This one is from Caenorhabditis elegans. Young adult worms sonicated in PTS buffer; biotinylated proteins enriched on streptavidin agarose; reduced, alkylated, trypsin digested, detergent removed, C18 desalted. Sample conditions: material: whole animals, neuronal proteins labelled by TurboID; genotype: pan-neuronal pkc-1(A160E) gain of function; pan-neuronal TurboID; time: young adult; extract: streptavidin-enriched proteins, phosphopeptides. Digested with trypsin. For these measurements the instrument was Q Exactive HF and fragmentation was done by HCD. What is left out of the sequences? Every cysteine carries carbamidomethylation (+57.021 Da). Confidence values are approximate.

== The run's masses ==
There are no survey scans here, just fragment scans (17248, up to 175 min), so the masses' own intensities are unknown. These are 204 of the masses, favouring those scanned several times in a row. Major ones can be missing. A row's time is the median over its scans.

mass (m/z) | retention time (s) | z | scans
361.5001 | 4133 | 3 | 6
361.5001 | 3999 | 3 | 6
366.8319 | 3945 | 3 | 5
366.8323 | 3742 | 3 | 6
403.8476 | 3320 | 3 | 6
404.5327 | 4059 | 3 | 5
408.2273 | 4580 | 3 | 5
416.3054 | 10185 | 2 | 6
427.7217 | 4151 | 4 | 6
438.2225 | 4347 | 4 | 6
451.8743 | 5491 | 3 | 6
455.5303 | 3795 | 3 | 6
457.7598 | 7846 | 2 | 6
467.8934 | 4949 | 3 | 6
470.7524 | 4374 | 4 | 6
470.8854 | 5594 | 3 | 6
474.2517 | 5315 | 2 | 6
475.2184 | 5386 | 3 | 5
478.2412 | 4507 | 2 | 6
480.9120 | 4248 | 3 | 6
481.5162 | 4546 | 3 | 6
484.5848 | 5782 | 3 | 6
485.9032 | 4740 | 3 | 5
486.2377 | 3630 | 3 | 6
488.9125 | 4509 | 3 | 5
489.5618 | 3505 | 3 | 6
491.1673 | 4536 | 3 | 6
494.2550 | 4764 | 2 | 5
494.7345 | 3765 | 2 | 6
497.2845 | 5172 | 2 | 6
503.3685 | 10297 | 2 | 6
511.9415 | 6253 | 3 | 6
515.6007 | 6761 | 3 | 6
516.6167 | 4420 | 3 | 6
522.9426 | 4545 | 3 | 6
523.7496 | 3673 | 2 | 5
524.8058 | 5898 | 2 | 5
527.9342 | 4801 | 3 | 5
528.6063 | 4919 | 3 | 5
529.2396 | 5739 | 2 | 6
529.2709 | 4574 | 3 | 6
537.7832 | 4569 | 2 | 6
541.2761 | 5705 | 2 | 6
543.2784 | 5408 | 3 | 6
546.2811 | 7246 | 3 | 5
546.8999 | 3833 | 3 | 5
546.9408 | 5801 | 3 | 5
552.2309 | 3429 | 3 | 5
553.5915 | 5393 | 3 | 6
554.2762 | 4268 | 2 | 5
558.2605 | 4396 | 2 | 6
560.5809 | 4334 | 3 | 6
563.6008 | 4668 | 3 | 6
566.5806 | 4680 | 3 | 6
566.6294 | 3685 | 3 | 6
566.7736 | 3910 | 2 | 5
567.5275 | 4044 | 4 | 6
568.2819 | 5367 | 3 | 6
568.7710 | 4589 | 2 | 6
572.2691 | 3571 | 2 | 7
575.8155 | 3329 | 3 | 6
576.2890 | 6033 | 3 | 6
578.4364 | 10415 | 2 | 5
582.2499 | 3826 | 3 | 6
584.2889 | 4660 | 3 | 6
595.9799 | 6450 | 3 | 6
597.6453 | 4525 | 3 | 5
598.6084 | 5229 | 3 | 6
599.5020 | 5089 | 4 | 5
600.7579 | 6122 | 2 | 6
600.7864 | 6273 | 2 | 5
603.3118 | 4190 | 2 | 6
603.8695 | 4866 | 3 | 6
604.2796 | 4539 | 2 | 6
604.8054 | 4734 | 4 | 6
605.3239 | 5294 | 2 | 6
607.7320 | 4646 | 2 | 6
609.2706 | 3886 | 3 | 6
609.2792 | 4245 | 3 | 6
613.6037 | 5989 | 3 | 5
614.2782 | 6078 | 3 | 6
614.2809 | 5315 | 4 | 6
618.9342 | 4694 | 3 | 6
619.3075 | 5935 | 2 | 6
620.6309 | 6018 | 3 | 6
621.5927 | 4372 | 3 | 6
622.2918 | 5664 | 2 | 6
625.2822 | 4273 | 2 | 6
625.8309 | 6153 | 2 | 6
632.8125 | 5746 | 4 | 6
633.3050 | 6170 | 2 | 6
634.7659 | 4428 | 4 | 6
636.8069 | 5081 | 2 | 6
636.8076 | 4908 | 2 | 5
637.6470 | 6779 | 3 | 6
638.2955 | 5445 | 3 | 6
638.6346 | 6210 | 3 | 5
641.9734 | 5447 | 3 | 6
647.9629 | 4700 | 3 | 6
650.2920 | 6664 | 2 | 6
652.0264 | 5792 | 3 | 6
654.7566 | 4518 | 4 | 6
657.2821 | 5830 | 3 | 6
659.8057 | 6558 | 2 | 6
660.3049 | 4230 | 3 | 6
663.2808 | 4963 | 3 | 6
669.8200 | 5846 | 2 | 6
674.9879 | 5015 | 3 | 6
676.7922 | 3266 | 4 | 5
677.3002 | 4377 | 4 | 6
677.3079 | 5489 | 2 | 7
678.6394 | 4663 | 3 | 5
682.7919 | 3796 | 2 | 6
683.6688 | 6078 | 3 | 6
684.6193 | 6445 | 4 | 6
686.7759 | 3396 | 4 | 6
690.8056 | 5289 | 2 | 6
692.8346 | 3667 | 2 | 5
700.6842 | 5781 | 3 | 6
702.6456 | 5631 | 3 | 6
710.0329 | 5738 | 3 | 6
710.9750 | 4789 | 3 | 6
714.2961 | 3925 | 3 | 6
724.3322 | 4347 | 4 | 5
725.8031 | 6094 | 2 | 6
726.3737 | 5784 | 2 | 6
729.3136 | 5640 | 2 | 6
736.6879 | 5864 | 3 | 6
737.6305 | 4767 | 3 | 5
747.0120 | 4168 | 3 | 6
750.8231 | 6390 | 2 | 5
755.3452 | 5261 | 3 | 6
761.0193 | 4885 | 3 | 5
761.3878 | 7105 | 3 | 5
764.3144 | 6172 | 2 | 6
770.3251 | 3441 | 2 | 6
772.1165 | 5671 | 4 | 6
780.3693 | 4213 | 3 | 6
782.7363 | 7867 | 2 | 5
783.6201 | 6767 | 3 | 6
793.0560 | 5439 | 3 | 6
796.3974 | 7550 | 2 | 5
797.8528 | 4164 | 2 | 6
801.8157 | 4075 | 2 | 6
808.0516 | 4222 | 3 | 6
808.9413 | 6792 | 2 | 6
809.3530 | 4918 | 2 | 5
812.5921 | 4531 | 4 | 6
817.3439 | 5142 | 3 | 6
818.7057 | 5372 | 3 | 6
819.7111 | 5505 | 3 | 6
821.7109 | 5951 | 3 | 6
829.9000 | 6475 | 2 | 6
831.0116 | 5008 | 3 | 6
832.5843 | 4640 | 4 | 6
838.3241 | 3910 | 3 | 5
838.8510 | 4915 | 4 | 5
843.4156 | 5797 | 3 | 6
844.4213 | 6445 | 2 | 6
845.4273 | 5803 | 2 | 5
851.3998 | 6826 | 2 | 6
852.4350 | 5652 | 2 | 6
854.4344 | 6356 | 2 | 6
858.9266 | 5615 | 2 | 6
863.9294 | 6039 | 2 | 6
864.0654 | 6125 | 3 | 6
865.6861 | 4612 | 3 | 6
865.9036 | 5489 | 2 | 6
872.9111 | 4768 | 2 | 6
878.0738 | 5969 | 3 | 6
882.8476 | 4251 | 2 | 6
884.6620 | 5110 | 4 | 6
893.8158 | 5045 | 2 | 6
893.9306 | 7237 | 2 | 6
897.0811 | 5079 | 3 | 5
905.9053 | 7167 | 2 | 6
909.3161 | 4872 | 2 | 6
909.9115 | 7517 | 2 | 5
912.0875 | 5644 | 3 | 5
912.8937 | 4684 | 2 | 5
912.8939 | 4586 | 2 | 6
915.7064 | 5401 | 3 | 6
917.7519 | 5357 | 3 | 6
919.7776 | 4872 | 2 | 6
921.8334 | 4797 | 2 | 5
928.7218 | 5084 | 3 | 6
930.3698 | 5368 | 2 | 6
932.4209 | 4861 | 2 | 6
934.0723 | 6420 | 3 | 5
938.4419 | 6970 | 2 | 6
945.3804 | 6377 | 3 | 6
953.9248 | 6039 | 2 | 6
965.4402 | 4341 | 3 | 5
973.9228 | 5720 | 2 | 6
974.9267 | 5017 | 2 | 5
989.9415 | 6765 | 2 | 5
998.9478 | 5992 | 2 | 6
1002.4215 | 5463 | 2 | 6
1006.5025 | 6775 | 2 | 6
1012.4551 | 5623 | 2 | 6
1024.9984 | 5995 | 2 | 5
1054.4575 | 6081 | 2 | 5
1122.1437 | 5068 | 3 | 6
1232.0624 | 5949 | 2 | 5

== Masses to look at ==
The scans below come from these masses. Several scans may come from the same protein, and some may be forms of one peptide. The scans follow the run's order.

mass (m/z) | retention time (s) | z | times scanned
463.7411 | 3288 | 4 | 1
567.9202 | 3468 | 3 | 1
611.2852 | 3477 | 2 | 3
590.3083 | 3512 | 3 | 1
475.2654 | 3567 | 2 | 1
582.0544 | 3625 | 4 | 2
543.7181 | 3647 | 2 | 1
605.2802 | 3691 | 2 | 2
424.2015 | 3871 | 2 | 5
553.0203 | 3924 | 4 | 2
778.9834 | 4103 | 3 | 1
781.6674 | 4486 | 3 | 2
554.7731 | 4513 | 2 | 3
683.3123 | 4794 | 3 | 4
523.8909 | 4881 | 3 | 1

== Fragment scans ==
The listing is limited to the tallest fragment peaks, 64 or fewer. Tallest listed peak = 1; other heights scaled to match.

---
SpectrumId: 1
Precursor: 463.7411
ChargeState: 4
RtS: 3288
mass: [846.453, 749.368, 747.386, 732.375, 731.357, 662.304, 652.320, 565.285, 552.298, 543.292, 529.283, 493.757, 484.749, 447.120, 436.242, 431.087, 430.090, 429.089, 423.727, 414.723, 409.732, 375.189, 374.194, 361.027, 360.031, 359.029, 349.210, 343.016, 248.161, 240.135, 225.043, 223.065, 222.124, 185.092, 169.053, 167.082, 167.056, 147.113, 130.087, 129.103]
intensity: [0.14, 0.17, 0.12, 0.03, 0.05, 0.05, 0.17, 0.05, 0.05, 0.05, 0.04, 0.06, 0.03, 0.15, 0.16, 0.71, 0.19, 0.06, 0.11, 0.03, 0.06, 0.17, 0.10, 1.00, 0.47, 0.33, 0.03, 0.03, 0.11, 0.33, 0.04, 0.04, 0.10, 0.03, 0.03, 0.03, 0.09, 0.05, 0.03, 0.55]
What each peak is: 129.103 -> y1-H2O, 130.087 -> y1-NH3, 147.113 -> y1, 240.135 -> b2-H2O, 248.161 -> y2, 349.210 -> y3, 375.189 -> y7++, 414.723 -> b7-H2O++, 423.727 -> b7++, 436.242 -> y4, 493.757 -> b9-H2O++, 543.292 -> b10-H2O++, 552.298 -> b10++, 565.285 -> y5, 652.320 -> y6, 731.357 -> y7-H2O, 749.368 -> y7, 846.453 -> b7
Possible sequences:
1) EKPPKEHSAVPSESTTK, probability 99%

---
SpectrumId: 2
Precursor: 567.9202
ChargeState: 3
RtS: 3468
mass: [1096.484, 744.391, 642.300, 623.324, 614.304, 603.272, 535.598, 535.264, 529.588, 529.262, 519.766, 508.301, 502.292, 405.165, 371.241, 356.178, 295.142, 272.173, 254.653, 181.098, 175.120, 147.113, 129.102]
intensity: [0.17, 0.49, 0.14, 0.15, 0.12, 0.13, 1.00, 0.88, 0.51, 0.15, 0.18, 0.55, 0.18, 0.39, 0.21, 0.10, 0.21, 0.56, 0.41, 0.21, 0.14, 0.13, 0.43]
What each peak is: 175.120 -> y1, 254.653 -> y4++, 272.173 -> y2, 371.241 -> y3, 508.301 -> y4, 535.264 -> parent-H3PO4+++, 535.598 -> parent-H3PO4+++ 13C, 614.304 -> a5, 623.324 -> y5, 642.300 -> b5, 1096.484 -> b10-H3PO4
Possible sequences:
1) NNRQENGS(ph)VDHVPR, probability 90%

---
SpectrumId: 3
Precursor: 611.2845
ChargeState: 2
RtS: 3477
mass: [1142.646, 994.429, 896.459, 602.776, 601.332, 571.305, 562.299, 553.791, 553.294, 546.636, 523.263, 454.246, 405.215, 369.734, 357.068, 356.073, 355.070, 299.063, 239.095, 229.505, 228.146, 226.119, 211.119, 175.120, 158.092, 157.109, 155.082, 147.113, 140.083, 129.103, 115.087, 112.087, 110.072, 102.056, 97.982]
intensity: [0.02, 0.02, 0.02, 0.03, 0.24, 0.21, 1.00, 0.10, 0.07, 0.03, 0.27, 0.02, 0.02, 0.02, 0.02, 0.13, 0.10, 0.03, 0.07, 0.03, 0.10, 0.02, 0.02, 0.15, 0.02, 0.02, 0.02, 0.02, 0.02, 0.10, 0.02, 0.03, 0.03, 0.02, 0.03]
What each peak is: 102.056 -> E immonium, 112.087 -> R-NH3 immonium, 157.109 -> y1-H2O, 158.092 -> y1-NH3, 175.120 -> y1, 211.119 -> b2-NH3, 228.146 -> b2, 405.215 -> y3, 454.246 -> b4, 523.263 -> b5-H3PO4, 562.299 -> parent-H3PO4++, 601.332 -> y5, 602.776 -> parent-NH3++, 896.459 -> y8-H3PO4, 994.429 -> y8
Possible sequences:
1) RAPES(ph)PVTER, probability 99%

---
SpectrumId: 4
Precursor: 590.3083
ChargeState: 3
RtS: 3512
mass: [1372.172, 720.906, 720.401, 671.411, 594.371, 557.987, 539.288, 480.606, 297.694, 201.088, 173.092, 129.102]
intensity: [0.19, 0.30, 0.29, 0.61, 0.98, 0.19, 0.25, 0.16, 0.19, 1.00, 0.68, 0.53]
What each peak is: 173.092 -> a2, 201.088 -> b2, 297.694 -> y5++, 539.288 -> b10-H3PO4++, 594.371 -> y5, 671.411 -> y12-H3PO4++, 720.401 -> y12++, 720.906 -> y12++ 13C
Possible sequences:
1) AEEPVKRPST(ph)PPKPR, probability 50%
2) AEEPVKRPS(ph)TPPKPR, probability 10%
Localization is not certain.

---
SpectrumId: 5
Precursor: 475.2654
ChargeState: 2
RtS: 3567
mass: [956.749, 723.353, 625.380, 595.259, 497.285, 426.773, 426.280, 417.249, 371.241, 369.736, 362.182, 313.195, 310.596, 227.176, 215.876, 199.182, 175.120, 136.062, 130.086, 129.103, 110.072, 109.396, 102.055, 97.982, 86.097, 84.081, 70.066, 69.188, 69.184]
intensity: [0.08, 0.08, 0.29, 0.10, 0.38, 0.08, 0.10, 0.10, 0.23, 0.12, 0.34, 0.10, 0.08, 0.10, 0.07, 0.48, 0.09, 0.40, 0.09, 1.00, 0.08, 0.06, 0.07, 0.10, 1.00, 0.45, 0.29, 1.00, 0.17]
What each peak is: 70.066 -> P immonium, 84.081 -> K-NH3 immonium, 86.097 -> L/I immonium, 175.120 -> y1, 199.182 -> a2, 227.176 -> b2, 313.195 -> y6-H3PO4++, 362.182 -> y6++, 369.736 -> y7-H3PO4++, 371.241 -> y3, 426.280 -> parent-H3PO4++, 497.285 -> y5-H3PO4, 595.259 -> y5, 625.380 -> y6-H3PO4, 723.353 -> y6
Possible sequences:
1) ILKGS(ph)PVR, probability 95%

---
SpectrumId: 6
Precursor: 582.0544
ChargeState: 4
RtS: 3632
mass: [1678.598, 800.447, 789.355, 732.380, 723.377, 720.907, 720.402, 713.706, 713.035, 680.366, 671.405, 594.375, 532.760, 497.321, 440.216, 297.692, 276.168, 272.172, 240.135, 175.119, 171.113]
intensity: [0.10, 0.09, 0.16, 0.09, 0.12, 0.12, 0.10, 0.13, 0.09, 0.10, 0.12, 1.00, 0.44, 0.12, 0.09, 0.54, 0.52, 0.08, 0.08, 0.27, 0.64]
What each peak is: 171.113 -> b2, 175.119 -> y1, 272.172 -> y2, 297.692 -> y5++, 497.321 -> y4, 532.760 -> b10-H2O++, 594.375 -> y5, 671.405 -> y12-H3PO4++, 720.402 -> y12++, 720.907 -> y12++ 13C, 800.447 -> y14-H3PO4++
Possible sequences:
1) AVEEKAEEPVKRPST(ph)PPKPR, probability 65%
2) AVEEKAEEPVKRPS(ph)TPPKPR, probability 25%
Localization is not certain.

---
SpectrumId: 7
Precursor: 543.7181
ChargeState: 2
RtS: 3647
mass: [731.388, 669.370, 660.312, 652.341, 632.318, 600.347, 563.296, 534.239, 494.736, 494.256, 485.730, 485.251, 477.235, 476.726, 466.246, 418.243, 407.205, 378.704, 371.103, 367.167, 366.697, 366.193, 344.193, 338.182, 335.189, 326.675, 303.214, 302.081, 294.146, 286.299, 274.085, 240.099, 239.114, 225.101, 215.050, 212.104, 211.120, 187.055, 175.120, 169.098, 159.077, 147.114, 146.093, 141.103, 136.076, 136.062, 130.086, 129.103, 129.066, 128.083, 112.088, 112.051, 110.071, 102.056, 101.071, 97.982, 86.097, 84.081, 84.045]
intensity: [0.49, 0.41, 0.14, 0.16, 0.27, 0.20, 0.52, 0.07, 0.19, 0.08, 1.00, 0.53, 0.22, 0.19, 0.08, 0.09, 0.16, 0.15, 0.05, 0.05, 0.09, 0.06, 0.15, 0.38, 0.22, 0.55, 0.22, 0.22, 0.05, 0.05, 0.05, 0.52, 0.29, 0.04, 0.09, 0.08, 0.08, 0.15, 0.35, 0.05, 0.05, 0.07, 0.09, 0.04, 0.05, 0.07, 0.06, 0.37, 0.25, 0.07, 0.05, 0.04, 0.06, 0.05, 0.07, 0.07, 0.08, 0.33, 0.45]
What each peak is: no assignments
Possible sequences: no reliable match

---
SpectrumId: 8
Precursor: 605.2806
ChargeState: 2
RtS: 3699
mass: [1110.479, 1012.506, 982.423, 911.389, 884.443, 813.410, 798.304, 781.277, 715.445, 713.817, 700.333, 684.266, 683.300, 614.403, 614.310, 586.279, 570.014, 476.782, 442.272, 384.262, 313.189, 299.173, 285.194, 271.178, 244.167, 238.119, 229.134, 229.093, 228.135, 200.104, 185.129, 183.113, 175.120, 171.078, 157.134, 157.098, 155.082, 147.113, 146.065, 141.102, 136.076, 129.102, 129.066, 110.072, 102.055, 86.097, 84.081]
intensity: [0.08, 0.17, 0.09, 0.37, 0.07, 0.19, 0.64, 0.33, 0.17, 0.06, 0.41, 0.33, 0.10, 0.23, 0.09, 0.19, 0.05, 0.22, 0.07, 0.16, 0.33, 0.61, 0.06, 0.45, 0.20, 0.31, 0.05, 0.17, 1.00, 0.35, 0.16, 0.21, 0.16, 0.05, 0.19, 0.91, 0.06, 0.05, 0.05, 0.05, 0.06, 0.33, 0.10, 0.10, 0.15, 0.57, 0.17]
What each peak is: 84.081 -> K-NH3 immonium, 86.097 -> L/I immonium, 129.066 -> int(GA), 129.102 -> a2, 147.113 -> y1, 157.098 -> b2, 157.134 -> int(AI-CO), 185.129 -> int(AI), 200.104 -> int(GAA), 228.135 -> b3, 244.167 -> y2, 271.178 -> a4, 299.173 -> b4, 313.189 -> y3-H3PO4, 586.279 -> y6-H3PO4, 684.266 -> y6, 700.333 -> y7-H3PO4, 781.277 -> y7-NH3, 798.304 -> y7, 813.410 -> y8-H3PO4, 884.443 -> y9-H3PO4, 911.389 -> y8, 982.423 -> y9, 1012.506 -> y11-H3PO4, 1110.479 -> y11
Possible sequences:
1) VGAAINGTDS(ph)PK, probability 95%

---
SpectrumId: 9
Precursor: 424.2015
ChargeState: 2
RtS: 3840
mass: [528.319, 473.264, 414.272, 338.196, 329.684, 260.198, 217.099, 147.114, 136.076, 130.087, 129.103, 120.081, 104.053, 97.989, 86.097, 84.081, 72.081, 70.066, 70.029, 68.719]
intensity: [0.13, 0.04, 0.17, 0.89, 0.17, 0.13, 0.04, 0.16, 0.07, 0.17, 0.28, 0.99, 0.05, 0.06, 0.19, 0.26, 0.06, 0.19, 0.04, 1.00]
What each peak is: no assignments
Possible sequences: no reliable match

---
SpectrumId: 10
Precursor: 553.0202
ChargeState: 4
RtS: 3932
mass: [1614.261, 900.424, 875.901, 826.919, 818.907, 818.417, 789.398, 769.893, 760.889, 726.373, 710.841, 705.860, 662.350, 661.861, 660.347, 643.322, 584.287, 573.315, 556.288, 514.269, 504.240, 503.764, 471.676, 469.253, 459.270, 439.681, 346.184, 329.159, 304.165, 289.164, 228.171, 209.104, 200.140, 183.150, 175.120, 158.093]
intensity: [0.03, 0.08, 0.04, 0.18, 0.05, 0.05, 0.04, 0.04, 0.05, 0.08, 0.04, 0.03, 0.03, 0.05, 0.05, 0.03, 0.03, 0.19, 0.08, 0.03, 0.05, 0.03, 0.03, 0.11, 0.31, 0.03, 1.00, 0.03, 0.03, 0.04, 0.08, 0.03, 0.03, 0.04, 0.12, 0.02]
What each peak is: 158.093 -> y1-NH3, 175.120 -> y1, 228.171 -> b2, 289.164 -> y2, 329.159 -> y3-NH3, 346.184 -> y3, 459.270 -> y4, 556.288 -> y5-NH3, 573.315 -> y5, 643.322 -> y6-NH3, 660.347 -> y6, 661.861 -> b12-H3PO4++, 710.841 -> b12++, 726.373 -> b13-H3PO4++, 769.893 -> b14-H3PO4++, 789.398 -> y7, 818.907 -> y14++, 826.919 -> b15-H3PO4++, 875.901 -> b15++
Possible sequences:
1) KVSEEAS(ph)KRPLDESNIGNR, probability 75%
2) KVS(ph)EEASKRPLDESNIGNR, probability 25%
Localization is not certain.

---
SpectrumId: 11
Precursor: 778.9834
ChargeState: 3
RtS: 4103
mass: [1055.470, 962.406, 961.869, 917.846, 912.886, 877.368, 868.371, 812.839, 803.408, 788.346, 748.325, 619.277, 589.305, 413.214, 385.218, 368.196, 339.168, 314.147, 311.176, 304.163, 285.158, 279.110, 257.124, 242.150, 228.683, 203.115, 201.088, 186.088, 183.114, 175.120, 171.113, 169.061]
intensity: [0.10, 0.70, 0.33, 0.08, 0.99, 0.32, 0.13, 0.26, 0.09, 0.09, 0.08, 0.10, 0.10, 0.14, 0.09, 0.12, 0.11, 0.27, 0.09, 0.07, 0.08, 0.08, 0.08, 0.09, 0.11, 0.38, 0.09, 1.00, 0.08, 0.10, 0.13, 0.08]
What each peak is: 171.113 -> int(VA), 175.120 -> y1, 186.088 -> b3, 201.088 -> int(AE), 257.124 -> int(AGQ), 285.158 -> int(GQV), 304.163 -> y2, 314.147 -> b4, 385.218 -> a5, 413.214 -> b5, 589.305 -> y4, 619.277 -> y10-H3PO4++, 748.325 -> y12-H3PO4++, 812.839 -> y13-H3PO4++, 877.368 -> y14-H3PO4++, 912.886 -> y15-H3PO4++, 917.846 -> y14-NH3++, 961.869 -> y15++, 962.406 -> y16-H3PO4++
Possible sequences:
1) GAGQVAEEEEGS(ph)ETYEERER, probability 65%
2) GAGQVAEEEEGSET(ph)YEERER, probability 35%
Localization is not certain.

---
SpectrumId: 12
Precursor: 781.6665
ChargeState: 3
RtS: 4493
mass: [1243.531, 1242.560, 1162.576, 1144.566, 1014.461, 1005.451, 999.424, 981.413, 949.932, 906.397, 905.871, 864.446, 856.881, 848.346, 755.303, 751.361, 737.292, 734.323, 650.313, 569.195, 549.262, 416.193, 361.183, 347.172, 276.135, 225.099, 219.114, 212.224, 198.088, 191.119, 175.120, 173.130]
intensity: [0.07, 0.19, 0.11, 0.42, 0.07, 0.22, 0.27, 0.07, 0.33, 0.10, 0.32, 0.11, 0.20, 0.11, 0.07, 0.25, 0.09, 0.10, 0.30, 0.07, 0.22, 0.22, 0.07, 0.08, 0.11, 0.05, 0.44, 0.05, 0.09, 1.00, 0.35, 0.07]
What each peak is: 175.120 -> y1, 191.119 -> a2, 219.114 -> b2, 225.099 -> int(SH), 276.135 -> int(FQ), 347.172 -> b3, 361.183 -> y3, 416.193 -> b4-H2O, 549.262 -> y5, 650.313 -> y6, 751.361 -> y7, 856.881 -> y16-H3PO4++, 864.446 -> y8, 905.871 -> y16++, 949.932 -> y18-H3PO4++, 1144.566 -> y11-H3PO4
Possible sequences:
1) AFQSVNDDSHPNS(ph)LTTSTADR, probability 90%
2) AFQSVNDDS(ph)HPNSLTTSTADR, probability 10%
Localization is not certain.

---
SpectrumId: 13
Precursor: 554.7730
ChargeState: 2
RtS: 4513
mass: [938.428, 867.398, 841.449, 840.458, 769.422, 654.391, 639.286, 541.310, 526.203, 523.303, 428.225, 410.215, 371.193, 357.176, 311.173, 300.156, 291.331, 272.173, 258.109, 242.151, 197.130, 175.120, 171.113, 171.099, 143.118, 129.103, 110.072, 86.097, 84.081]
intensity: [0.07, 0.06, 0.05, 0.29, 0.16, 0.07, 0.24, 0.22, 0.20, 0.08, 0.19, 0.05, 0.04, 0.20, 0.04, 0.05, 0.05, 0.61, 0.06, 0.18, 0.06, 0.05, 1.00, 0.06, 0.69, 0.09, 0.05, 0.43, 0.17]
What each peak is: 86.097 -> L/I immonium, 143.118 -> a2, 171.113 -> b2, 175.120 -> y1, 242.151 -> b3, 258.109 -> int(AAD), 272.173 -> y2, 300.156 -> int(ADI), 357.176 -> b4, 371.193 -> int(AADI), 428.225 -> y4-H3PO4, 526.203 -> y4, 541.310 -> y5-H3PO4, 639.286 -> y5, 654.391 -> y6-H3PO4, 769.422 -> y7-H3PO4, 840.458 -> y8-H3PO4, 867.398 -> y7, 938.428 -> y8
Possible sequences:
1) VAADIISS(ph)PR, probability 95%

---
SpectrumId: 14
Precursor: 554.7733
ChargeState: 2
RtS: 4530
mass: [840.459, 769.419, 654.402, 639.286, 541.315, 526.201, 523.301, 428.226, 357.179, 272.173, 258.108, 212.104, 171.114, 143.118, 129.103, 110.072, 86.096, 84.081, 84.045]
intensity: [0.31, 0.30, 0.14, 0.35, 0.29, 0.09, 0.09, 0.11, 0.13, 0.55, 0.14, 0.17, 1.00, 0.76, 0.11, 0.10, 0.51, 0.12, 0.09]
The same precursor as scan 13 and at about the same time. Recurring here: scan 13's b2, b4, y2, y4 and y5.
What each peak is: 86.096 -> L/I immonium, 143.118 -> a2, 171.114 -> b2, 258.108 -> int(AAD), 272.173 -> y2, 357.179 -> b4, 428.226 -> y4-H3PO4, 526.201 -> y4, 541.315 -> y5-H3PO4, 639.286 -> y5, 654.402 -> y6-H3PO4, 769.419 -> y7-H3PO4, 840.459 -> y8-H3PO4
Possible sequences:
1) VAADIISS(ph)PR, probability 95%

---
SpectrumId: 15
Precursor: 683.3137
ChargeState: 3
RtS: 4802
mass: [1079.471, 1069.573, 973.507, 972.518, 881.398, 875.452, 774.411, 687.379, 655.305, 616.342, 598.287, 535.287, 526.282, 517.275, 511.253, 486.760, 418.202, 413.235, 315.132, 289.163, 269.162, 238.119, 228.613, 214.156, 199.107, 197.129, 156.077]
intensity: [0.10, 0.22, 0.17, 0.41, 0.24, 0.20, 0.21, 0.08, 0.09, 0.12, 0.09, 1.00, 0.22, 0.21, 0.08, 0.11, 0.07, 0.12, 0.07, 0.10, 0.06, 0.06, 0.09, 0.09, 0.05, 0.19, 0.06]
What each peak is: 197.129 -> int(PV), 199.107 -> int(PT), 289.163 -> y2, 315.132 -> b4-H3PO4, 418.202 -> y3, 486.760 -> y9++, 511.253 -> b6-H3PO4, 517.275 -> y4, 526.282 -> y10-H2O++, 535.287 -> y10++, 598.287 -> b7-H3PO4, 616.342 -> y5, 655.305 -> b8-H3PO4, 687.379 -> y6, 774.411 -> y7, 875.452 -> y8, 881.398 -> b10-H3PO4, 972.518 -> y9, 1069.573 -> y10
Possible sequences:
1) SSAS(ph)PVSGPEPPTSAVVENR, probability 55%
2) S(ph)SASPVSGPEPPTSAVVENR, probability 25%
3) SS(ph)ASPVSGPEPPTSAVVENR, probability 15%
Localization is not certain.

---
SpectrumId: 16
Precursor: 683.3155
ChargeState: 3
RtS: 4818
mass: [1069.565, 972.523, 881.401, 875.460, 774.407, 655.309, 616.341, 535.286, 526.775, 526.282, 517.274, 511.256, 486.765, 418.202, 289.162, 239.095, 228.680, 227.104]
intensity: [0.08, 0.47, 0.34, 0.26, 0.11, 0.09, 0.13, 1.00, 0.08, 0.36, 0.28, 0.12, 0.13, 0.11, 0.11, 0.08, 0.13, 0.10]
What each peak is: 227.104 -> int(PE), 289.162 -> y2, 418.202 -> y3, 486.765 -> y9++, 511.256 -> b6-H3PO4, 517.274 -> y4, 526.282 -> y10-H2O++, 526.775 -> y10-NH3++, 535.286 -> y10++, 616.341 -> y5, 655.309 -> b8-H3PO4, 774.407 -> y7, 875.460 -> y8, 881.401 -> b10-H3PO4, 1069.565 -> y10
Possible sequences:
1) SSAS(ph)PVSGPEPPTSAVVENR, probability 55%
2) S(ph)SASPVSGPEPPTSAVVENR, probability 25%
3) SS(ph)ASPVSGPEPPTSAVVENR, probability 10%
4) SSASPVS(ph)GPEPPTSAVVENR, probability 5%
Localization is not certain.

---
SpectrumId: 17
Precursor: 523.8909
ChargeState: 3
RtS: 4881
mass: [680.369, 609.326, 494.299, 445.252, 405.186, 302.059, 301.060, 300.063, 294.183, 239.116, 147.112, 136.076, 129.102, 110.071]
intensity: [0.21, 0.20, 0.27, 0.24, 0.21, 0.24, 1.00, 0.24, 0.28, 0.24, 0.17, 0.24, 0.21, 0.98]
What each peak is: 110.071 -> H immonium, 129.102 -> y1-H2O, 147.112 -> y1, 239.116 -> b2, 294.183 -> y2, 405.186 -> b4-H3PO4, 494.299 -> y4, 609.326 -> y5, 680.369 -> y6
Possible sequences:
1) HTS(ph)PADSNADSLFK, probability 85%
2) HTSPADS(ph)NADSLFK, probability 10%
Localization is not certain.

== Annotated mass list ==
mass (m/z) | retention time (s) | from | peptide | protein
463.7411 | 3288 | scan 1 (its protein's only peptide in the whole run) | EKPPKEHSAVPSESTTK | eif-2bdelta (rests on one peptide)
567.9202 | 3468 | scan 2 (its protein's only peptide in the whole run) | NNRQENGS(ph)VDHVPR | C05E11.3 (rests on one peptide)
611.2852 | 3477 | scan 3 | RAPES(ph)PVTER | cdgs-1
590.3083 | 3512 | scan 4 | AEEPVKRPST(ph)PPKPR (only a guess) | cec-3, if the peptide is right
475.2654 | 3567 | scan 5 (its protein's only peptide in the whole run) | ILKGS(ph)PVR | fkh-8 (rests on one peptide)
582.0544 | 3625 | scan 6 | AVEEKAEEPVKRPST(ph)PPKPR (site uncertain) | cec-3
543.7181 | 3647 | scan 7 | unknown | -
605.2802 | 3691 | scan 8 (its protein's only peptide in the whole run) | VGAAINGTDS(ph)PK | hrpk-1 (rests on one peptide)
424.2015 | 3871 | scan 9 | unknown | -
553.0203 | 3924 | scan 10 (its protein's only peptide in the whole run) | KVSEEAS(ph)KRPLDESNIGNR (site uncertain) | rbm-5 (rests on one peptide)
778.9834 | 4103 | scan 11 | GAGQVAEEEEGS(ph)ETYEERER (site uncertain) | eel-1
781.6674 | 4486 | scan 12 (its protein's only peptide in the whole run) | AFQSVNDDSHPNS(ph)LTTSTADR (site uncertain) | mca-2 (rests on one peptide)
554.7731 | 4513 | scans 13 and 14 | VAADIISS(ph)PR | reps-1
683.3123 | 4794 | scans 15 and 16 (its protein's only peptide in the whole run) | SSAS(ph)PVSGPEPPTSAVVENR (site uncertain) | bet-2 (rests on one peptide)
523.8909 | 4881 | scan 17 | HTS(ph)PADSNADSLFK (site uncertain) | reps-1

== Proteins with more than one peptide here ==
- Scans 13, 14 and 17: 2 peptides of REPS (RalBP1-associated Eps domain-containing protein) homolog (reps-1, Q8MYM6). These scans cover residues 19-28 and 32-45 of its 410 residues.